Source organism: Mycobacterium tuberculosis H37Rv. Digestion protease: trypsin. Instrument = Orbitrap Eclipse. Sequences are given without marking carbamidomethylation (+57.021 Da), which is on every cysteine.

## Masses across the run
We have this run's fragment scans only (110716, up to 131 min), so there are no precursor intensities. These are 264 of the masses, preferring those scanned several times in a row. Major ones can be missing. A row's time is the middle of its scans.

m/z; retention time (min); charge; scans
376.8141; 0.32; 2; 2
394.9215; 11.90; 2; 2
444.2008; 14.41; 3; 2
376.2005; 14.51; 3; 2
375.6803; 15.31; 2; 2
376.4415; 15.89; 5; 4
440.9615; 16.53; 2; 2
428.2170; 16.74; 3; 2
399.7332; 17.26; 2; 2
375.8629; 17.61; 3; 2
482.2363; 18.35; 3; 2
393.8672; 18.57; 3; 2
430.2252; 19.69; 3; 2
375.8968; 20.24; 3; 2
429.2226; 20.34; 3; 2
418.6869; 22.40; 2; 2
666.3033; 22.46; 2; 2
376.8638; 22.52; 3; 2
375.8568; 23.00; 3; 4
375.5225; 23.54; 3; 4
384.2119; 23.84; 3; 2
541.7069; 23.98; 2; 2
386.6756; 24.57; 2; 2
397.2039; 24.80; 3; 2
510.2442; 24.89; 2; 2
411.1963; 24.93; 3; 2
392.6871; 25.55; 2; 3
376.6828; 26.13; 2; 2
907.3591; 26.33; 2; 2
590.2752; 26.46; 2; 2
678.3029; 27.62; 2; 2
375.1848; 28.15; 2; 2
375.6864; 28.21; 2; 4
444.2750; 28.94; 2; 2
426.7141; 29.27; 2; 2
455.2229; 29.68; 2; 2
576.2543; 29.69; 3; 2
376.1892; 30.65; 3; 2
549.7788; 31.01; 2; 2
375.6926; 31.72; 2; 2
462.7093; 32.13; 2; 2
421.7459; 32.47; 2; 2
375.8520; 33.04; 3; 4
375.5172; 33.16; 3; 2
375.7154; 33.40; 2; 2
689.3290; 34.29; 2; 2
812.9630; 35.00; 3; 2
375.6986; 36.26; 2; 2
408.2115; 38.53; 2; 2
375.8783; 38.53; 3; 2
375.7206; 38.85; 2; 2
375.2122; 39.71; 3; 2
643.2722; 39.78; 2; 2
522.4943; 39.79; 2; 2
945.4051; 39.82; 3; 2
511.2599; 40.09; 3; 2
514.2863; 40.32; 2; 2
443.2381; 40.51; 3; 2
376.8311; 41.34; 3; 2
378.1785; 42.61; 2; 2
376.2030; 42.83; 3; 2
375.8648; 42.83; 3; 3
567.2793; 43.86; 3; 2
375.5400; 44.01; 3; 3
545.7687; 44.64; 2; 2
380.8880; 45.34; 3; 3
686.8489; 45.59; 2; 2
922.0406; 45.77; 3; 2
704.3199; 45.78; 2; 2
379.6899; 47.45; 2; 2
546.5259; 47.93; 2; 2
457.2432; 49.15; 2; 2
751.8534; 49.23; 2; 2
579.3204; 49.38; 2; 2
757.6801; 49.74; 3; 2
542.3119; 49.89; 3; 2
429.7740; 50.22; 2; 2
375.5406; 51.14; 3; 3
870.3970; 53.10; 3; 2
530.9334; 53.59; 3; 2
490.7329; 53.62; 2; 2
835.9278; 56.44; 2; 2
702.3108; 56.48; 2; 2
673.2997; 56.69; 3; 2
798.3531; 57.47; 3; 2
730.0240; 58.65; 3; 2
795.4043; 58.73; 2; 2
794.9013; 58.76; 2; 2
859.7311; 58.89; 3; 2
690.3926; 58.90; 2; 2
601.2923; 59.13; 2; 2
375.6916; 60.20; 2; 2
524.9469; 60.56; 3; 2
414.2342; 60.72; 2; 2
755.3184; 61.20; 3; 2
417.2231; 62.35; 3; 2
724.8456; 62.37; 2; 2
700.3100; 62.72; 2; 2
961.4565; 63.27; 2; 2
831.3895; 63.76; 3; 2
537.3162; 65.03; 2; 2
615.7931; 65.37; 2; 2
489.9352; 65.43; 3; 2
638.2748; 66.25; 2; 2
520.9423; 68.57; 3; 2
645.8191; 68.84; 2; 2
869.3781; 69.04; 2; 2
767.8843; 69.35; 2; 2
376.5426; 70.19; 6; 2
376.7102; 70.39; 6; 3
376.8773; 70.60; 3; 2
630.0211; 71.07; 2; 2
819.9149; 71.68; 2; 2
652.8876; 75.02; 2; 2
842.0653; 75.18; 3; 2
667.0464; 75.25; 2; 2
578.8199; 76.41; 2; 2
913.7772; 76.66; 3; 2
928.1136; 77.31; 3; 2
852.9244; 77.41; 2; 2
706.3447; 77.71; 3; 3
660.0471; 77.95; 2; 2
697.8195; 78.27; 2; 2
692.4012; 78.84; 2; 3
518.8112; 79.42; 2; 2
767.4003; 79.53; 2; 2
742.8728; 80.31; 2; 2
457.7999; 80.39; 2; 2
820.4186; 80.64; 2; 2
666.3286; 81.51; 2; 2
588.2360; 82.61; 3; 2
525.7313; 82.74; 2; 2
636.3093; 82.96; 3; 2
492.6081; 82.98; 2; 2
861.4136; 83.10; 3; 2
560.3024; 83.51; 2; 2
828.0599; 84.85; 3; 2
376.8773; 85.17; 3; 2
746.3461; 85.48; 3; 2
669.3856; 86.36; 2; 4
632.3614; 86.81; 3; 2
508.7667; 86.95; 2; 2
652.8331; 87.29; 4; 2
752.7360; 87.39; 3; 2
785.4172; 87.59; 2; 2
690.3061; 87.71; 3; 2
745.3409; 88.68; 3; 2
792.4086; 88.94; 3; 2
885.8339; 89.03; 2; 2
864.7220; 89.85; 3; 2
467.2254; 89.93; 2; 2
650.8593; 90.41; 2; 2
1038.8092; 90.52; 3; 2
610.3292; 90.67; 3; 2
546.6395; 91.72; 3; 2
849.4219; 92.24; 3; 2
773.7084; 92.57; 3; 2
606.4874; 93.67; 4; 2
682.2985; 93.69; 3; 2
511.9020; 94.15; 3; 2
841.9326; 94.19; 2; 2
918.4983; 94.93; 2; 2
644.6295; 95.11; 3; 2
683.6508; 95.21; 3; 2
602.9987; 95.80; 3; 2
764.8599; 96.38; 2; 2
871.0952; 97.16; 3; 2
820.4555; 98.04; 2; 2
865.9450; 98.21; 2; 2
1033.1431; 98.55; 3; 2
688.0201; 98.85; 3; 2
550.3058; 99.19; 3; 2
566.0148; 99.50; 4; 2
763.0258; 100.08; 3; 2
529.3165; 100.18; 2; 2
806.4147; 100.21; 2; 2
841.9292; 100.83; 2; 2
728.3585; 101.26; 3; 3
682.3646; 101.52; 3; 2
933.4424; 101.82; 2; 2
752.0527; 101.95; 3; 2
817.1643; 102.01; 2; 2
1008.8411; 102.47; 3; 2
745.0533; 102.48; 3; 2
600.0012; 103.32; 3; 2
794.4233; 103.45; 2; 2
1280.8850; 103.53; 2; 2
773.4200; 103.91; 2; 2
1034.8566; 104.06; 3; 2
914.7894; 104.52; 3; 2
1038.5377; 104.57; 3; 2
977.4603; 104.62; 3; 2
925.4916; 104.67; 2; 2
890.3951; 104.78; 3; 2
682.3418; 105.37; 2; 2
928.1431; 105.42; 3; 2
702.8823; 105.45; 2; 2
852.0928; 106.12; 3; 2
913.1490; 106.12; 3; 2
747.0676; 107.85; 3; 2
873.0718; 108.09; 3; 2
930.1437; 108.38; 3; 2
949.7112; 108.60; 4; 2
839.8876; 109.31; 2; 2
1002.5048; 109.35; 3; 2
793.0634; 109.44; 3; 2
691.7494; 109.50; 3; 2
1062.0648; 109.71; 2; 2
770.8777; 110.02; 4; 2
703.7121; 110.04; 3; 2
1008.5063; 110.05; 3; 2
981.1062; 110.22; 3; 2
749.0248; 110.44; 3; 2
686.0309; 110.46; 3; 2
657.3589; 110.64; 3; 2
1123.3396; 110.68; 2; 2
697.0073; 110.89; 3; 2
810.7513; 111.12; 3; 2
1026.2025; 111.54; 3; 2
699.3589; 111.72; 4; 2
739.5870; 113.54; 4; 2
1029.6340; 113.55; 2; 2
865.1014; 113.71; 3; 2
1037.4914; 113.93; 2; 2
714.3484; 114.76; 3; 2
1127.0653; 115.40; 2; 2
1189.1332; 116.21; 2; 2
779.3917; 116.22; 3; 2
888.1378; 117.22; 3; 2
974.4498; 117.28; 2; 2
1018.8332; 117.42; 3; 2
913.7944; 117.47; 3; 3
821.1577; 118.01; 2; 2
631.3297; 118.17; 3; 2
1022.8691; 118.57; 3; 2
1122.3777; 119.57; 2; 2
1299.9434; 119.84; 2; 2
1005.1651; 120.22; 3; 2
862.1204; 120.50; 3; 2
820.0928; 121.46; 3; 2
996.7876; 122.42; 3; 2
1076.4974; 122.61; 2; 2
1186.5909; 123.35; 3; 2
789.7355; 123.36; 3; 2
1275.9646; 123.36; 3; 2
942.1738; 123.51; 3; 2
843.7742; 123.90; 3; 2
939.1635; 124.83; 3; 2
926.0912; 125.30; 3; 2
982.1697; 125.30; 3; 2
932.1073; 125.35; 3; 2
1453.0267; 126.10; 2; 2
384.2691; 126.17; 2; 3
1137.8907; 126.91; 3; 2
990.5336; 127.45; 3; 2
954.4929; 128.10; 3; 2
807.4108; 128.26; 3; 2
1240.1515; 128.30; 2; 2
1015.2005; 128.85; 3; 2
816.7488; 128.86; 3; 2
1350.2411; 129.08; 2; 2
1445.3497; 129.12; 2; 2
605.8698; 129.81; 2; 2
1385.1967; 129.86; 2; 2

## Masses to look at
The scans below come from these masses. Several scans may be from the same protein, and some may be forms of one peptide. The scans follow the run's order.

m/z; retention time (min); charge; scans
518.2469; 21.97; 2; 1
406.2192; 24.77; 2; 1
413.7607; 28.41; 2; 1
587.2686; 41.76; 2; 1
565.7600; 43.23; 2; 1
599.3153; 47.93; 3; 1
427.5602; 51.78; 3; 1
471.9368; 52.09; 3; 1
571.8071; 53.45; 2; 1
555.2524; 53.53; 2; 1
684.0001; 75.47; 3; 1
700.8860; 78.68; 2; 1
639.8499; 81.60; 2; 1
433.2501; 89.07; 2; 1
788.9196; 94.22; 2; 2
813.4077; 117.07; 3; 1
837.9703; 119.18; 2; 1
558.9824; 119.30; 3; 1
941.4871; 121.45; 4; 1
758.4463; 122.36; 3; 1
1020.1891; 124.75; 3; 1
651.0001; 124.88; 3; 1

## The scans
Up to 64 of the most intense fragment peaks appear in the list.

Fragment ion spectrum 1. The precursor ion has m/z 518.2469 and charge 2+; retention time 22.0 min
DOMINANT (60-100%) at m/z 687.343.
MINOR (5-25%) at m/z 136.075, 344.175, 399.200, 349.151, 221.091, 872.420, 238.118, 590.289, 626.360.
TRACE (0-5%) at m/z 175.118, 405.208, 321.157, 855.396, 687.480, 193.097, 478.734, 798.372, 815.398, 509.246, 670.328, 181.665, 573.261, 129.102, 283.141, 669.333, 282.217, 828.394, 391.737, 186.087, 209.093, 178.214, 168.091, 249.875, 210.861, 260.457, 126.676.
Possible sequences:
* YGQPGQTER (very high)
What each peak is: 687.343 = y6 | 136.075 = imm(Y) | 344.175 = y6²⁺ | 399.200 = y7-H2O²⁺ | 349.151 = b3 | 221.091 = b2 | 872.420 = y8 | 590.289 = y5 | 175.118 = y1 | 405.208 = y3 | 321.157 = a3 | 855.396 = y8-NH3 | 193.097 = a2 | 798.372 = y7-NH3 | 815.398 = y7 | 509.246 = p-H2O²⁺ | 573.261 = y5-NH3 | 283.141 = int GQP | 669.333 = y6-H2O | 186.087 = int GQ

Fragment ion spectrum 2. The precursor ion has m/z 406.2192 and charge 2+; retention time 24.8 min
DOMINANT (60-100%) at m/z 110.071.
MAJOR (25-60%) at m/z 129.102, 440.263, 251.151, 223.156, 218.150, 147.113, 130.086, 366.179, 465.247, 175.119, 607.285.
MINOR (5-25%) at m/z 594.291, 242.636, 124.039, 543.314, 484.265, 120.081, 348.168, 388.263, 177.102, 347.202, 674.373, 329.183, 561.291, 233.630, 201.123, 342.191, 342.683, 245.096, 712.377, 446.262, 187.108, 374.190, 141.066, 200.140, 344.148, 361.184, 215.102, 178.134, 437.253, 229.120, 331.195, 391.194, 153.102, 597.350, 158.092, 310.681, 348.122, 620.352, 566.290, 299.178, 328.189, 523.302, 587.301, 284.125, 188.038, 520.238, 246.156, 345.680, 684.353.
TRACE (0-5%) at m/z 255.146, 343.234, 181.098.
Possible sequences:
* HLDVEAK (very high)
What each peak is: 110.071 = imm(H) | 129.102 = y1-H2O | 251.151 = b2 | 223.156 = a2 | 218.150 = y2 | 147.113 = y1 | 130.086 = y1-NH3 | 366.179 = b3 | 465.247 = b4 | 594.291 = b5 | 348.168 = b3-H2O | 674.373 = y6 | 329.183 = y3-H2O | 561.291 = y5 | 201.123 = y2-NH3 | 446.262 = y4 | 187.108 = int DV-CO | 200.140 = y2-H2O | 344.148 = int DVE | 215.102 = int DV | 437.253 = a4 | 229.120 = int LD | 328.189 = int LDV

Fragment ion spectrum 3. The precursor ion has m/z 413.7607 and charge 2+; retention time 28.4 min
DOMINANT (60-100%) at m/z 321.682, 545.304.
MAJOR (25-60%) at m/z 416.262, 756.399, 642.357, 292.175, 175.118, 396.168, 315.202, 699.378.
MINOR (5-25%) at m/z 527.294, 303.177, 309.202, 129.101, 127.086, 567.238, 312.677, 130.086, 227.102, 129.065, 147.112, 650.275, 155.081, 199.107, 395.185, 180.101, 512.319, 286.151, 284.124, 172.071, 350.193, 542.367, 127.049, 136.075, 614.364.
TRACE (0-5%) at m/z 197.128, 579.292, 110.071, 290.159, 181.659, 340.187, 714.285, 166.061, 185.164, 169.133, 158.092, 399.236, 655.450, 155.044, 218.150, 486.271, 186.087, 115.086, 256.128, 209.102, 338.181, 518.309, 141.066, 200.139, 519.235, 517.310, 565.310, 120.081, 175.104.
Possible sequences:
* GNIKVPAK (high)
What each peak is: 315.202 = y3 | 129.101 = y1-H2O | 130.086 = y1-NH3 | 147.112 = y1 | 512.319 = b5 | 172.071 = b2 | 542.367 = y5 | 655.450 = y6 | 155.044 = b2-NH3 | 218.150 = y2 | 200.139 = y2-H2O

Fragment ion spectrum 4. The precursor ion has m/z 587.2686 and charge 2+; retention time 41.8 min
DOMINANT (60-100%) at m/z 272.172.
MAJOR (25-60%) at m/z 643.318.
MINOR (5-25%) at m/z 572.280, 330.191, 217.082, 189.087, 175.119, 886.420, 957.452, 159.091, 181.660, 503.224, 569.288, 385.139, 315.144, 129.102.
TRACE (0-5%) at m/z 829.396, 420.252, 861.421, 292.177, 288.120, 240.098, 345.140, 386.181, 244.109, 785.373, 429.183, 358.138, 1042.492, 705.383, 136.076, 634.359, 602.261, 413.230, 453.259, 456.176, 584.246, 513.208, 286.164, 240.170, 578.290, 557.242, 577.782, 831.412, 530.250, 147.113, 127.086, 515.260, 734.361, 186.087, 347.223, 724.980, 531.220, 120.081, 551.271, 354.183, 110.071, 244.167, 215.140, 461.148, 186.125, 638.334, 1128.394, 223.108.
Possible sequences:
* SEAGWAGGADPR (very high)
What each peak is: 272.172 = y2 | 643.318 = y7 | 572.280 = y6 | 217.082 = b2 | 189.087 = a2 | 175.119 = y1 | 886.420 = y9 | 957.452 = y10 | 159.091 = imm(W) | 503.224 = a5 | 315.144 = int AGW | 829.396 = y8 | 288.120 = b3 | 345.140 = b4 | 386.181 = int AGWA | 244.109 = int GW | 602.261 = b6 | 584.246 = b6-H2O | 513.208 = b5-H2O | 515.260 = y5 | 186.087 = int AGG | 531.220 = b5

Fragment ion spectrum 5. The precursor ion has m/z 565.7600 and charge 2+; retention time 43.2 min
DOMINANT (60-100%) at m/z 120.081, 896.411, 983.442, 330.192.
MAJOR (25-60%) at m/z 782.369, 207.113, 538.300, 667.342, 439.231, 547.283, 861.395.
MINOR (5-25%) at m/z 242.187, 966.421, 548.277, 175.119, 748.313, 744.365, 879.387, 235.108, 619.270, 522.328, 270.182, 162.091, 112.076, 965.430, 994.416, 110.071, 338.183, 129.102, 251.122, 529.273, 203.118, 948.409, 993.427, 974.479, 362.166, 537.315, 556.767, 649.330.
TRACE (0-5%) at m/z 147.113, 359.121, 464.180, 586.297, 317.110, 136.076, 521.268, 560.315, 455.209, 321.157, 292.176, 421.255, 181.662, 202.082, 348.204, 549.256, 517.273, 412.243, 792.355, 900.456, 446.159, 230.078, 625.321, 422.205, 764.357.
Possible sequences:
* FSNDEVTYR (very high)
What each peak is: 120.081 = imm(F) | 896.411 = y7 | 983.442 = y8 | 782.369 = y6 | 207.113 = a2 | 538.300 = y4 | 667.342 = y5 | 439.231 = y3 | 966.421 = y8-NH3 | 175.119 = y1 | 879.387 = y7-NH3 | 235.108 = b2 | 965.430 = y8-H2O | 338.183 = y2 | 649.330 = y5-H2O | 359.121 = int NDE | 464.180 = b4 | 317.110 = int SND | 136.076 = imm(Y) | 521.268 = y4-NH3 | 321.157 = a3 | 202.082 = int SN | 230.078 = int ND | 422.205 = y3-NH3 | 764.357 = y6-H2O

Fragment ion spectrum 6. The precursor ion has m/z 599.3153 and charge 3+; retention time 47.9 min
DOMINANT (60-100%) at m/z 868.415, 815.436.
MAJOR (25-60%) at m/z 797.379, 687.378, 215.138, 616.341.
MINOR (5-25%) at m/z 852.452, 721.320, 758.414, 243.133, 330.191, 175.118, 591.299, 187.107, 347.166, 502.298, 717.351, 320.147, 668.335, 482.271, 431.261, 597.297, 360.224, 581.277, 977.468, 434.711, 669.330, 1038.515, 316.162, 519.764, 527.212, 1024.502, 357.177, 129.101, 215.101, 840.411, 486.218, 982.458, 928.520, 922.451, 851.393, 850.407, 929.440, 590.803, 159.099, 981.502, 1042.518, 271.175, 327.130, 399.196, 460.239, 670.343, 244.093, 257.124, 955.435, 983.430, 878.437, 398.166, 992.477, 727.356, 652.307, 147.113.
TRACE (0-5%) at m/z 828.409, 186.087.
Possible sequences:
* KAAPNDAEAIGAANAANVK (very high)
What each peak is: 868.415 = b9 | 815.436 = y9 | 797.379 = b8 | 687.378 = y7 | 616.341 = y6 | 758.414 = y8 | 502.298 = y5 | 668.335 = b7 | 482.271 = b5 | 431.261 = y4 | 597.297 = b6 | 360.224 = y3 | 434.711 = b9²⁺ | 1038.515 = b11 | 519.764 = b11²⁺ | 527.212 = int PNDAE | 129.101 = y1-H2O | 928.520 = y10 | 851.393 = b9-NH3 | 850.407 = b9-H2O | 590.803 = b13²⁺ | 981.502 = b10 | 271.175 = b3 | 327.130 = int PND | 399.196 = b8²⁺ | 257.124 = int AAN | 398.166 = int APND | 147.113 = y1 | 186.087 = int AN

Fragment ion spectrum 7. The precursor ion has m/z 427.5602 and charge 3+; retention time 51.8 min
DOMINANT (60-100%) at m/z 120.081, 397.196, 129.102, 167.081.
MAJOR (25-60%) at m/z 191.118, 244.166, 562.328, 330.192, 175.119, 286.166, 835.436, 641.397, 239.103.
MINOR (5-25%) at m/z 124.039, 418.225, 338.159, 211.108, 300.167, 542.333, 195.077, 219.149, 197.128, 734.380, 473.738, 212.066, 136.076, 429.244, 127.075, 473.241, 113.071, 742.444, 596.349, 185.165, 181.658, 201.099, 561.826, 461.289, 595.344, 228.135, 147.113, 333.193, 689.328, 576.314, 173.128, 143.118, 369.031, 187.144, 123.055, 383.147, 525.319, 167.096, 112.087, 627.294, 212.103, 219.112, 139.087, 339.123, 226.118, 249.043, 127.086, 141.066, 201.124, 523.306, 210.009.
Possible sequences:
* AFVQTSADKWK (very high)
What each peak is: 120.081 = imm(F) | 129.102 = y1-H2O | 191.118 = a2 | 835.436 = y7 | 418.225 = y7²⁺ | 300.167 = b3-H2O | 734.380 = y6 | 473.738 = y8-NH3²⁺ | 473.241 = y8-H2O²⁺ | 201.099 = b2-H2O | 461.289 = y3 | 147.113 = y1 | 333.193 = y2 | 576.314 = y4 | 219.112 = b2

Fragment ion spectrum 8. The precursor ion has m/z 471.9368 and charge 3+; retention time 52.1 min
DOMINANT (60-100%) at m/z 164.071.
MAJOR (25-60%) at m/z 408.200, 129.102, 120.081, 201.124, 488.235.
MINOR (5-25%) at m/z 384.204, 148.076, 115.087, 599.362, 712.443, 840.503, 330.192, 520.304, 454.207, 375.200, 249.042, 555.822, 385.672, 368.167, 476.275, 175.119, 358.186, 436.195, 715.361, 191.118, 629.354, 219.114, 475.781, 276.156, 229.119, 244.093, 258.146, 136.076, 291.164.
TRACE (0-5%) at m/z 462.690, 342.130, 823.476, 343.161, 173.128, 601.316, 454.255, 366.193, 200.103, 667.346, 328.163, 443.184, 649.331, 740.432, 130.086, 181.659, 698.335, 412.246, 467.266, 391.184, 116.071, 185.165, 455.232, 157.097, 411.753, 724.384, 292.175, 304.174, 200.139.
Possible sequences:
* GVFAAQQIKPQAR (very high)
What each peak is: 129.102 = a2 | 120.081 = imm(F) | 599.362 = y5 | 712.443 = y6 | 840.503 = y7 | 520.304 = y9²⁺ | 375.200 = b4 | 555.822 = y10²⁺ | 476.275 = y8-NH3²⁺ | 175.119 = y1 | 629.354 = y11²⁺ | 823.476 = y7-NH3 | 328.163 = int AQQ | 412.246 = y7-NH3²⁺ | 157.097 = b2

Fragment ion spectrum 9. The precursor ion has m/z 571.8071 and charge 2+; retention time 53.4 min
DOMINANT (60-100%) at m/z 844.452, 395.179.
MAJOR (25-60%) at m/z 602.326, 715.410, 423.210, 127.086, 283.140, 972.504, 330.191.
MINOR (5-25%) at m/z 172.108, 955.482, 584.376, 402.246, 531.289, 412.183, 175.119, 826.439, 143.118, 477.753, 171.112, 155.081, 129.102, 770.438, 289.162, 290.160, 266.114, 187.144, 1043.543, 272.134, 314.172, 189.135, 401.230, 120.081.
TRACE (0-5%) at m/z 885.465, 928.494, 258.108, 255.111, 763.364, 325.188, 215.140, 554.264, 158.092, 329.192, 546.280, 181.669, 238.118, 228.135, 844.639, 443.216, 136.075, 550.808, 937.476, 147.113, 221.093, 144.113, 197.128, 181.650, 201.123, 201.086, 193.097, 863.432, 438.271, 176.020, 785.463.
Possible sequences:
* VASDGEPLNLK (very high)
What each peak is: 972.504 = y9 | 955.482 = y9-NH3 | 584.376 = y5 | 412.183 = b5-H2O | 143.118 = a2 | 477.753 = y9-H2O²⁺ | 171.112 = b2 | 129.102 = y1-H2O | 770.438 = y7 | 1043.543 = y10 | 885.465 = y8 | 147.113 = y1

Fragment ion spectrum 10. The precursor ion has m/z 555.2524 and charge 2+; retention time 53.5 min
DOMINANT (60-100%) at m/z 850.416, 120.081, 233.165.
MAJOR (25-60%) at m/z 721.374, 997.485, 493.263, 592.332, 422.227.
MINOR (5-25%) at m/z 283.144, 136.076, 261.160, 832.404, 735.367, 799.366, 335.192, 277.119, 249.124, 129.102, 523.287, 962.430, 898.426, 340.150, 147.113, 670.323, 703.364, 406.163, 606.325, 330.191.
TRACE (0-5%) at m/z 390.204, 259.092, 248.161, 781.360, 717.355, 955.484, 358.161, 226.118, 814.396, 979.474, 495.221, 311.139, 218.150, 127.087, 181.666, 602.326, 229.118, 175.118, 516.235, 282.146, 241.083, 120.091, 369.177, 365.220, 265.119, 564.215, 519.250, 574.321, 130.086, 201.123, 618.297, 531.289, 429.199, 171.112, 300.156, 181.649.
Possible sequences:
* FYEM[+15.9949]TGFAK (very high)
What each peak is: 120.081 = imm(F) | 283.144 = a2 | 136.076 = imm(Y) | 735.367 = y7-CH4SO | 799.366 = y7 | 129.102 = y1-H2O | 523.287 = y5 | 962.430 = y8 | 898.426 = y8-CH4SO | 147.113 = y1 | 670.323 = y6 | 606.325 = y6-CH4SO | 781.360 = y7-H2O | 311.139 = b2 | 218.150 = y2 | 365.220 = y3 | 130.086 = y1-NH3 | 201.123 = y2-NH3
Further peaks fit a co-eluting peptide: LFEEVASSTK/2 at m/z 555.79, with 248.161 = y2 | 261.160 = b2 | 335.192 = y3 | 390.204 = b3 | 422.227 = y4 | 493.263 = y5 | 592.332 = y6 | 721.374 = y7 | 850.416 = y8 | 997.485 = y9

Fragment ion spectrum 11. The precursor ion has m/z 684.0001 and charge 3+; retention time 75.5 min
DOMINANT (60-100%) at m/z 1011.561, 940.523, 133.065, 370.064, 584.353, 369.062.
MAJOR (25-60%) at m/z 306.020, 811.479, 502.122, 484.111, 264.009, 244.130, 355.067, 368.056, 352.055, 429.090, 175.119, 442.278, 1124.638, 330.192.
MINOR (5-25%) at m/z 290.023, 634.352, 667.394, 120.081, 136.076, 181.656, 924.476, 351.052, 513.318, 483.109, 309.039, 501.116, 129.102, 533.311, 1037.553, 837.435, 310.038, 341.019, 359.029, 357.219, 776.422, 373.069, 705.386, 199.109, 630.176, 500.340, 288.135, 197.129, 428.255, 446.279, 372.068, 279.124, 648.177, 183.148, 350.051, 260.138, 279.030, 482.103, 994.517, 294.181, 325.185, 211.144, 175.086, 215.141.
Possible sequences:
* TWLTAQSGQGEDAATSTLGR (high)
What each peak is: 175.119 = y1 | 634.352 = y6 | 533.311 = y5 | 776.422 = y8 | 705.386 = y7 | 288.135 = b2 | 428.255 = y4-H2O | 446.279 = y4 | 260.138 = a2
Further peaks fit a co-eluting peptide: SGVLAEQVAAGPLR/2 at m/z 684.39, with 244.130 = b3 | 442.278 = y4 | 513.318 = y5 | 584.353 = y6 | 811.479 = y8 | 940.523 = y9 | 1011.561 = y10 | 1124.638 = y11

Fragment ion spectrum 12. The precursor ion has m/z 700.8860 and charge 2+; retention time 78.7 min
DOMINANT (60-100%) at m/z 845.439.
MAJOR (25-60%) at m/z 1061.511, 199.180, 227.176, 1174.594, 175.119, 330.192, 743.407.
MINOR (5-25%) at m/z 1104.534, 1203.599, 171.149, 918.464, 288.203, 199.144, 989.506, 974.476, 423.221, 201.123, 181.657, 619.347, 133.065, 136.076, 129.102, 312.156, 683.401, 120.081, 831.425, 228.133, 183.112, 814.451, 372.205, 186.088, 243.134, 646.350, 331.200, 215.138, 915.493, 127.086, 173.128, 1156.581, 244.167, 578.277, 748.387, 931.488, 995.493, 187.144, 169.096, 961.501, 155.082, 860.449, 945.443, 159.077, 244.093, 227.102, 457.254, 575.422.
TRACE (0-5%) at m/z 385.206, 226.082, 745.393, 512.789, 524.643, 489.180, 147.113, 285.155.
Possible sequences:
* LLISEPETTELR (very high)
What each peak is: 845.439 = y7 | 1061.511 = y9 | 199.180 = a2 | 227.176 = b2 | 1174.594 = y10 | 175.119 = y1 | 288.203 = y2 | 974.476 = y8 | 423.221 = y7²⁺ | 201.123 = int IS | 619.347 = y5 | 183.112 = int IS-H2O | 243.134 = int EL | 215.138 = int EL-CO | 173.128 = int IS-CO | 1156.581 = y10-H2O | 748.387 = y6 | 227.102 = int EP

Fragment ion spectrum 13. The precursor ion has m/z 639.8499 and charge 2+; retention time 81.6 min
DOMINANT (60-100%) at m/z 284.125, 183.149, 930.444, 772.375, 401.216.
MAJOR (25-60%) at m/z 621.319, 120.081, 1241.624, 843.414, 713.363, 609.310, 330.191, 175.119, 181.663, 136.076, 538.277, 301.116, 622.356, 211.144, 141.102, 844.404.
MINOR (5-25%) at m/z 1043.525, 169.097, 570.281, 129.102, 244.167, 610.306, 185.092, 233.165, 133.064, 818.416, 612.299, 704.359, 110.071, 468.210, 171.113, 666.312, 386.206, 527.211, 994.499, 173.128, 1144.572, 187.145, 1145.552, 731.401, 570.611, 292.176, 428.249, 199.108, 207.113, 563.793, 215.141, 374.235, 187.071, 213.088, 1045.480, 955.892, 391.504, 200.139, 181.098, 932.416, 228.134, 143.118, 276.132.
Possible sequences: no peptide assigned
Several fragments fit a peptide of similar m/z: PLPADPSPTLSAYAHPER/3 at m/z 640.33, with 175.119 = y1 | 211.144 = b2 | 401.216 = y3 | 538.277 = y4 | 609.310 = y5 | 772.375 = y6 | 843.414 = y7 | 930.444 = y8 | 1043.525 = y9 | 1144.572 = y10 | 1241.624 = y11

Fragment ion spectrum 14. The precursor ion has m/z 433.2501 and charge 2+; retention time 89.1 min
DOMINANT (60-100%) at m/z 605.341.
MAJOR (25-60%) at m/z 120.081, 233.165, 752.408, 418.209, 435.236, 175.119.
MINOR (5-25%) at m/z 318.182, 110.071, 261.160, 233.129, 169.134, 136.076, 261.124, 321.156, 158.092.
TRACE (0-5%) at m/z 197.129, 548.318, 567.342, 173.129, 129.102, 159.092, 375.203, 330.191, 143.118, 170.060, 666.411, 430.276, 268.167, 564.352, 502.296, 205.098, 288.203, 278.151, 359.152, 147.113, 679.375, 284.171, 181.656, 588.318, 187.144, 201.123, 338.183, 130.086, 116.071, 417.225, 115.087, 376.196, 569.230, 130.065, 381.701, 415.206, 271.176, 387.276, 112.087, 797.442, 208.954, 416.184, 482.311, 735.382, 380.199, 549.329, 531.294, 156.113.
Possible sequences:
* LFGLPYR (very high)
What each peak is: 605.341 = y5 | 120.081 = imm(F) | 233.165 = a2 | 752.408 = y6 | 418.209 = y3-NH3 | 435.236 = y3 | 175.119 = y1 | 318.182 = b3 | 261.160 = b2 | 233.129 = int PY-CO | 136.076 = imm(Y) | 261.124 = int PY | 321.156 = y2-NH3 | 158.092 = y1-NH3 | 548.318 = y4 | 268.167 = int GLP | 205.098 = int FG | 588.318 = y5-NH3 | 338.183 = y2 | 417.225 = y3-H2O | 112.087 = imm(R-NH3) | 735.382 = y6-NH3 | 531.294 = y4-NH3

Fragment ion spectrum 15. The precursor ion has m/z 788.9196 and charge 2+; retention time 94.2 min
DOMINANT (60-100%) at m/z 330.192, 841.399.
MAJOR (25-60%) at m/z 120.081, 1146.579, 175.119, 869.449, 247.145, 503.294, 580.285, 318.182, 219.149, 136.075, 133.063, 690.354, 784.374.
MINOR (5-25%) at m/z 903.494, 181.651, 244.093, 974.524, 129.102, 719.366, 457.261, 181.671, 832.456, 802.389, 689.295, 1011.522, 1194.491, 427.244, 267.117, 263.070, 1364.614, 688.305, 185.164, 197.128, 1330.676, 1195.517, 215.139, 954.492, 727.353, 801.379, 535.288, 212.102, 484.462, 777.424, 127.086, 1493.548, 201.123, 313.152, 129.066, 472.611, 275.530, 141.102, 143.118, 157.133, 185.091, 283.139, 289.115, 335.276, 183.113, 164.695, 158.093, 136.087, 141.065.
Possible sequences:
* FVALGDAALTDGALSR (very high)
What each peak is: 120.081 = imm(F) | 1146.579 = y12 | 175.119 = y1 | 247.145 = b2 | 503.294 = y5 | 318.182 = b3 | 219.149 = a2 | 903.494 = y9 | 244.093 = int GDA | 974.524 = y10 | 719.366 = y7 | 832.456 = y8 | 1330.676 = y14 | 158.093 = y1-NH3

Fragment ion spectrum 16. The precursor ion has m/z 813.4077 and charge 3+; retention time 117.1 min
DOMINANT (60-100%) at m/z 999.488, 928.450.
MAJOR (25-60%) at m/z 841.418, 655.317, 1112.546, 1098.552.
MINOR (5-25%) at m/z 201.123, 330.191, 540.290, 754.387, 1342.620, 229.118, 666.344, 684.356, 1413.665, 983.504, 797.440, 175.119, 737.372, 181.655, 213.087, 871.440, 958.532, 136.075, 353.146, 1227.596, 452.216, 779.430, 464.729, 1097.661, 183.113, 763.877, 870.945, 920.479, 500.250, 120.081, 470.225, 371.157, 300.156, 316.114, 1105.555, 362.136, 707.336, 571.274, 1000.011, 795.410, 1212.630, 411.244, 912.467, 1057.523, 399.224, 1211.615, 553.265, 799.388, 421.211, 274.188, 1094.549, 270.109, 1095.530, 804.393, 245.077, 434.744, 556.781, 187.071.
Possible sequences:
* LDPDGTVTLLADEVASSVDEHVR (very high)
What each peak is: 999.488 = y9 | 928.450 = y8 | 841.418 = y7 | 655.317 = y5 | 1098.552 = y10 | 201.123 = a2 | 540.290 = y4 | 754.387 = y6 | 1342.620 = y12 | 229.118 = b2 | 1413.665 = y13 | 175.119 = y1 | 737.372 = y21³⁺ | 213.087 = int DP | 871.440 = y16²⁺ M+1 | 1227.596 = y11 | 464.729 = y8²⁺ | 763.877 = y14²⁺ | 870.945 = y16²⁺ | 920.479 = y17²⁺ | 500.250 = y9²⁺ | 470.225 = int PDGTV | 371.157 = int PDGT | 300.156 = int LAD | 316.114 = int ADE | 1105.555 = y21²⁺ | 707.336 = y13²⁺ | 571.274 = int PDGTVT | 411.244 = y3 | 912.467 = b9 | 1211.615 = b12 | 799.388 = b8 | 421.211 = y7²⁺ | 274.188 = y2 | 270.109 = int PDG | 245.077 = int DE | 187.071 = int AD

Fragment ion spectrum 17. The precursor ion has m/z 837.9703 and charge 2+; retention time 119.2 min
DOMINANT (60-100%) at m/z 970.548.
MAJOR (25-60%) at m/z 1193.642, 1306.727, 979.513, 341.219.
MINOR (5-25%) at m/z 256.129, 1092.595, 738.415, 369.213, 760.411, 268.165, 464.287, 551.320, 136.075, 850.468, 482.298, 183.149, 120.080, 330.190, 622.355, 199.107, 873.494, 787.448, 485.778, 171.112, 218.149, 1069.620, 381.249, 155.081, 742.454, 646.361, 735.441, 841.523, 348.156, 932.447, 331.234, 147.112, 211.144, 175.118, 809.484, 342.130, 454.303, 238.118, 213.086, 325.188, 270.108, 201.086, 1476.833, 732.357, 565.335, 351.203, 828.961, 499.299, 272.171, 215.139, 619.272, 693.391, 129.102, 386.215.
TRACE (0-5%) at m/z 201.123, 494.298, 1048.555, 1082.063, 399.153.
Possible sequences:
* TPGLLTIEDLAGYLAK (very high)
What each peak is: 1193.642 = y11 | 1306.727 = y12 | 979.513 = y9 | 341.219 = a4 | 256.129 = b3 | 1092.595 = y10 | 369.213 = b4 | 268.165 = int PGL | 464.287 = b5-H2O | 551.320 = y5 | 136.075 = imm(Y) | 850.468 = y8 | 482.298 = b5 | 622.355 = y6 | 199.107 = b2 | 787.448 = y15²⁺ | 171.112 = a2 | 218.149 = y2 | 381.249 = int PGLL | 155.081 = int PG | 735.441 = y7 | 331.234 = y3 | 147.112 = y1 | 454.303 = a5 | 238.118 = b3-H2O | 1476.833 = y14 | 565.335 = b6-H2O | 351.203 = b4-H2O | 828.961 = p-H2O²⁺ | 215.139 = int LT | 129.102 = y1-H2O | 201.123 = y2-NH3 | 494.298 = y4

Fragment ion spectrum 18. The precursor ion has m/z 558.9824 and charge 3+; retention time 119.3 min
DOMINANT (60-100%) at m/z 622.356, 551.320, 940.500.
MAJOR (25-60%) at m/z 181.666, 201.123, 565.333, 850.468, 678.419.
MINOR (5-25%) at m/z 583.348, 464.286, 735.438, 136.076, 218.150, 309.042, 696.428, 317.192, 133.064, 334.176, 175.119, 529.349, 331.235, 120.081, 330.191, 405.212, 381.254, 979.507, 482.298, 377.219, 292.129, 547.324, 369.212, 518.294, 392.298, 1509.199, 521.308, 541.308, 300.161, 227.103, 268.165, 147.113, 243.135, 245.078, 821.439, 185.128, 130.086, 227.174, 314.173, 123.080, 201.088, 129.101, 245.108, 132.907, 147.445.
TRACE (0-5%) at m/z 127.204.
Same neutral mass as scan 17, at another charge and at about the same time. Recurring here: scan 17's y1, y2, y3, y5, y6, y7, y8 and y9.
Possible sequences:
* TPGLLTIEDLAGYLAK (very high)
What each peak is: 622.356 = y6 | 551.320 = y5 | 940.500 = b9 | 201.123 = y2-NH3 | 565.333 = b6-H2O | 850.468 = y8 | 678.419 = b7-H2O | 583.348 = b6 | 464.286 = b5-H2O | 735.438 = y7 | 136.076 = imm(Y) | 218.150 = y2 | 696.428 = b7 | 334.176 = int GYL | 331.235 = y3 | 405.212 = int LAGY | 979.507 = y9 | 482.298 = b5 | 292.129 = int AGY | 369.212 = b4 | 268.165 = int PGL | 147.113 = y1 | 243.135 = int IE | 245.078 = int ED | 185.128 = int LA | 130.086 = y1-NH3 | 227.174 = int LL | 129.101 = y1-H2O

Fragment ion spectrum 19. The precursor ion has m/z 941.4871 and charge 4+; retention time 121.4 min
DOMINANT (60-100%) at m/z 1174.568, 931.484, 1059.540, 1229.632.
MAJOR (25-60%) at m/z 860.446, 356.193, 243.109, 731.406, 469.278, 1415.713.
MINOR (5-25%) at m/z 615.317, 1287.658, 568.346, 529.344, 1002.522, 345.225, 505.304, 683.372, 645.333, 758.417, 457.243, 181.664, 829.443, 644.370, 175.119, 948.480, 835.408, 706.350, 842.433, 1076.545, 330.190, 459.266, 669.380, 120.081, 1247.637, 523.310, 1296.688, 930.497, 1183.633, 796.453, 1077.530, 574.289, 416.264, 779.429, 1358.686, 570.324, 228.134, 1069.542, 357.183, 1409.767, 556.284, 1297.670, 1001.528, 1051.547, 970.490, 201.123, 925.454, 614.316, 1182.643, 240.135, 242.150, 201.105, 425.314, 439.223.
Possible sequences:
* TGAAGVIVGYGSTQGVTTTDEVLGISVPMATAIADAAAAR (high)
What each peak is: 1229.632 = y13 | 1415.713 = y15 | 615.317 = y13²⁺ | 645.333 = y7 | 758.417 = y8 | 457.243 = b6 | 829.443 = y9 | 175.119 = y1 | 459.266 = y5 | 669.380 = b8 | 930.497 = y10 | 574.289 = y6 | 570.324 = b7 | 228.134 = int AGV | 556.284 = y6-H2O | 1001.528 = y11 | 439.223 = b6-H2O
Further peaks fit a co-eluting peptide: NQLLVDLGSELNLGAIDGAAESDLAGLR/3 at m/z 942.16, with 243.109 = b2 | 345.225 = y3 | 356.193 = b3 | 416.264 = y4 | 469.278 = b4 | 529.344 = y5 | 568.346 = b5 | 644.370 = y6 | 683.372 = b6 | 731.406 = y7 | 796.453 = b7 | 860.446 = y8 | 931.484 = y9 | 1002.522 = y10 | 1059.540 = y11 | 1174.568 = y12 | 1287.658 = y13 | 1358.686 = y14 | 1409.767 = b13

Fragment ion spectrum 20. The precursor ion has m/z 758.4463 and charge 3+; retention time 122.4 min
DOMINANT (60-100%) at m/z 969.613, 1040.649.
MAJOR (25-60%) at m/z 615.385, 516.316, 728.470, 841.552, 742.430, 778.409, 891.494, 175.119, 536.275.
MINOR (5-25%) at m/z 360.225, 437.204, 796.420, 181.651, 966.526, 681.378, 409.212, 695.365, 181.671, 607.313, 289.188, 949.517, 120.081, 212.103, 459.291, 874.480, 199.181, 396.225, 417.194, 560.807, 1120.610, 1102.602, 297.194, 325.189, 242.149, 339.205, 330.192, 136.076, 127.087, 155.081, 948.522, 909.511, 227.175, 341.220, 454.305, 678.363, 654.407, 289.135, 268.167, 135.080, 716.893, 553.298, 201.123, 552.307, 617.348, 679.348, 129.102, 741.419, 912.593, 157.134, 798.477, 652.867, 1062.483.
Possible sequences:
* QPDIVAATIGPGLAGALLVGVAAAK (very high)
What each peak is: 969.613 = y11 | 1040.649 = y12 | 615.385 = y7 | 516.316 = y6 | 728.470 = y8 | 841.552 = y9 | 778.409 = b8-H2O | 891.494 = b9-H2O | 536.275 = b5-NH3 | 360.225 = y4 | 437.204 = b4-NH3 | 796.420 = b8 | 966.526 = b10 | 607.313 = b6-NH3 | 289.188 = y3 | 212.103 = int GPG | 459.291 = y5 | 199.181 = int LL-CO | 396.225 = int PGLAG | 1120.610 = b12 | 1102.602 = b12-H2O | 325.189 = int IGPG | 242.149 = int VAA | 339.205 = int PGLA | 127.087 = int GP-CO | 155.081 = int GP | 948.522 = b10-H2O | 909.511 = b9 | 227.175 = int LL | 654.407 = y15²⁺ | 268.167 = int IGP | 553.298 = b5 | 201.123 = y2-NH3 | 129.102 = y1-H2O | 912.593 = y10

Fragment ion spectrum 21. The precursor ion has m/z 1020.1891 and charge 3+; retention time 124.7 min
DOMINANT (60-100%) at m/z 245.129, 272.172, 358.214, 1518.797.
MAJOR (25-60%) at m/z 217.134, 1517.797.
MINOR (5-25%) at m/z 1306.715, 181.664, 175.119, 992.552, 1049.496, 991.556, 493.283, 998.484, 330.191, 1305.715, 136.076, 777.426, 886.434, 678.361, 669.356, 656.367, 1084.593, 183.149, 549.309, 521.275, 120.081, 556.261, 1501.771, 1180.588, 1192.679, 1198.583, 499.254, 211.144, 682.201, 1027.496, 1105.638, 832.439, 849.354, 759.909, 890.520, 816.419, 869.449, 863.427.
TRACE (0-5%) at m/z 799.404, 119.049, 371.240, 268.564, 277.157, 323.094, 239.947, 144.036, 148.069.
Possible sequences:
* AAVEGQIEAESLPLVLSGMLYDDGVIDPR with an M+1 precursor (high)
What each peak is: 272.172 = y2 | 175.119 = y1 | 1049.496 = y9 | 998.484 = b10 | 136.076 = imm(Y) | 886.434 = y8 | 669.356 = b7 | 656.367 = y6 | 1180.588 = b12-H2O | 1198.583 = b12 | 816.419 = y15-H2O²⁺ | 869.449 = b9

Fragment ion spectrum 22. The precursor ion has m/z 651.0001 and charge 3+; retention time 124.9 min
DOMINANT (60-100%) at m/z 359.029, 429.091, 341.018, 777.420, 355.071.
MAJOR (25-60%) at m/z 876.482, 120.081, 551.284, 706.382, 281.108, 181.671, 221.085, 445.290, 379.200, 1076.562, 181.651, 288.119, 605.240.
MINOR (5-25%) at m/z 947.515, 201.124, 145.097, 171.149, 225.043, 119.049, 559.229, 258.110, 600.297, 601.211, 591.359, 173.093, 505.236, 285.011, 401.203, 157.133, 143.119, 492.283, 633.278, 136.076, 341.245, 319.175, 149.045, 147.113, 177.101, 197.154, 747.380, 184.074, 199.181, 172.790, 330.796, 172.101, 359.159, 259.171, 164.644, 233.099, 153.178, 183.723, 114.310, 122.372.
Possible sequences:
* TADIAAGFQEAVADVLTMK (very high)
What each peak is: 777.420 = y7 | 876.482 = y8 | 120.081 = imm(F) | 706.382 = y6 | 379.200 = y3 | 1076.562 = y10 | 288.119 = b3 | 947.515 = y9 | 145.097 = a2 | 600.297 = b7 | 591.359 = y5 | 173.093 = b2 | 401.203 = b4 | 492.283 = y4 | 147.113 = y1 | 747.380 = b8

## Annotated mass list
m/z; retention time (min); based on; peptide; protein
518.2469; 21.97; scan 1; YGQPGQTER; vapC47
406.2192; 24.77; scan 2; HLDVEAK; guaB3
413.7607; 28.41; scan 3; GNIKVPAK; Rv0088 (or a close relative)
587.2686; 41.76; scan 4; SEAGWAGGADPR; ggtB
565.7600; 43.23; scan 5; FSNDEVTYR; pknH
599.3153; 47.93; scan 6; KAAPNDAEAIGAANAANVK; rpsQ
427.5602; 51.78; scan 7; AFVQTSADKWK; pknH
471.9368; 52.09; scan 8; GVFAAQQIKPQAR; nucS
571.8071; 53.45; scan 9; VASDGEPLNLK; guaB3
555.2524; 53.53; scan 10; FYEM[+15.9949]TGFAK; Rv0088 (or a close relative)
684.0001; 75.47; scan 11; TWLTAQSGQGEDAATSTLGR; vapC47
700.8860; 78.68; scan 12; LLISEPETTELR; vapC47
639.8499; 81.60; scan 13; no label; -
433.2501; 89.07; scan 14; LFGLPYR; Rv0088 (or a close relative)
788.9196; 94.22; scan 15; FVALGDAALTDGALSR; Conserved protein (O06800)
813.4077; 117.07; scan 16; LDPDGTVTLLADEVASSVDEHVR; tsaD
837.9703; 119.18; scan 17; TPGLLTIEDLAGYLAK; ggtB
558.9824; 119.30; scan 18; TPGLLTIEDLAGYLAK; ggtB
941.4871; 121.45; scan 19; TGAAGVIVGYGSTQGVTTTDEVLGISVPMATAIADAAAAR; guaB3
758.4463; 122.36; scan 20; QPDIVAATIGPGLAGALLVGVAAAK; tsaD
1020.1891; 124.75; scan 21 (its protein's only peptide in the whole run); AAVEGQIEAESLPLVLSGMLYDDGVIDPR with an M+1 precursor; accD2 (rests on one peptide)
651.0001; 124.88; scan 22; TADIAAGFQEAVADVLTMK; tsaD

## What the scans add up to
- Scans 1, 11 and 12: 3 peptides of Ribonuclease VapC47 (vapC47, P9WF49). These scans cover residues 12-43 and 53-61 of its 136 residues.
- Scans 2, 9 and 19: 3 peptides of Uncharacterized oxidoreductase Rv3410c (guaB3, P9WKI5). These scans cover residues 83-89, 173-183 and 210-249 of its 375 residues.
- Scans 3, 10 and 14: 3 peptides of Uncharacterized protein Rv0088 (Rv0088, P9WM73). These scans cover residues 112-119, 132-138 and 194-202 of its 224 residues. Each could also come from a close relative.
- Scans 4, 17 and 18: 2 peptides of Probable gamma-glutamyltranspeptidase GgtB (Gamma-glutamyltransferase) (Glutamyl transpeptidase) (ggtB, P71750). These scans cover residues 298-313 and 622-633 of its 643 residues.
- Scans 5 and 7: 2 peptides of Serine/threonine-protein kinase PknH (pknH, P9WI71). These scans cover residues 187-195 and 533-543 of its 626 residues.
- Scans 16, 20 and 22: 3 peptides of tRNA N6-adenosine threonylcarbamoyltransferase (tsaD, P9WHT7). These scans cover residues 21-43, 75-99 and 238-256 of its 344 residues.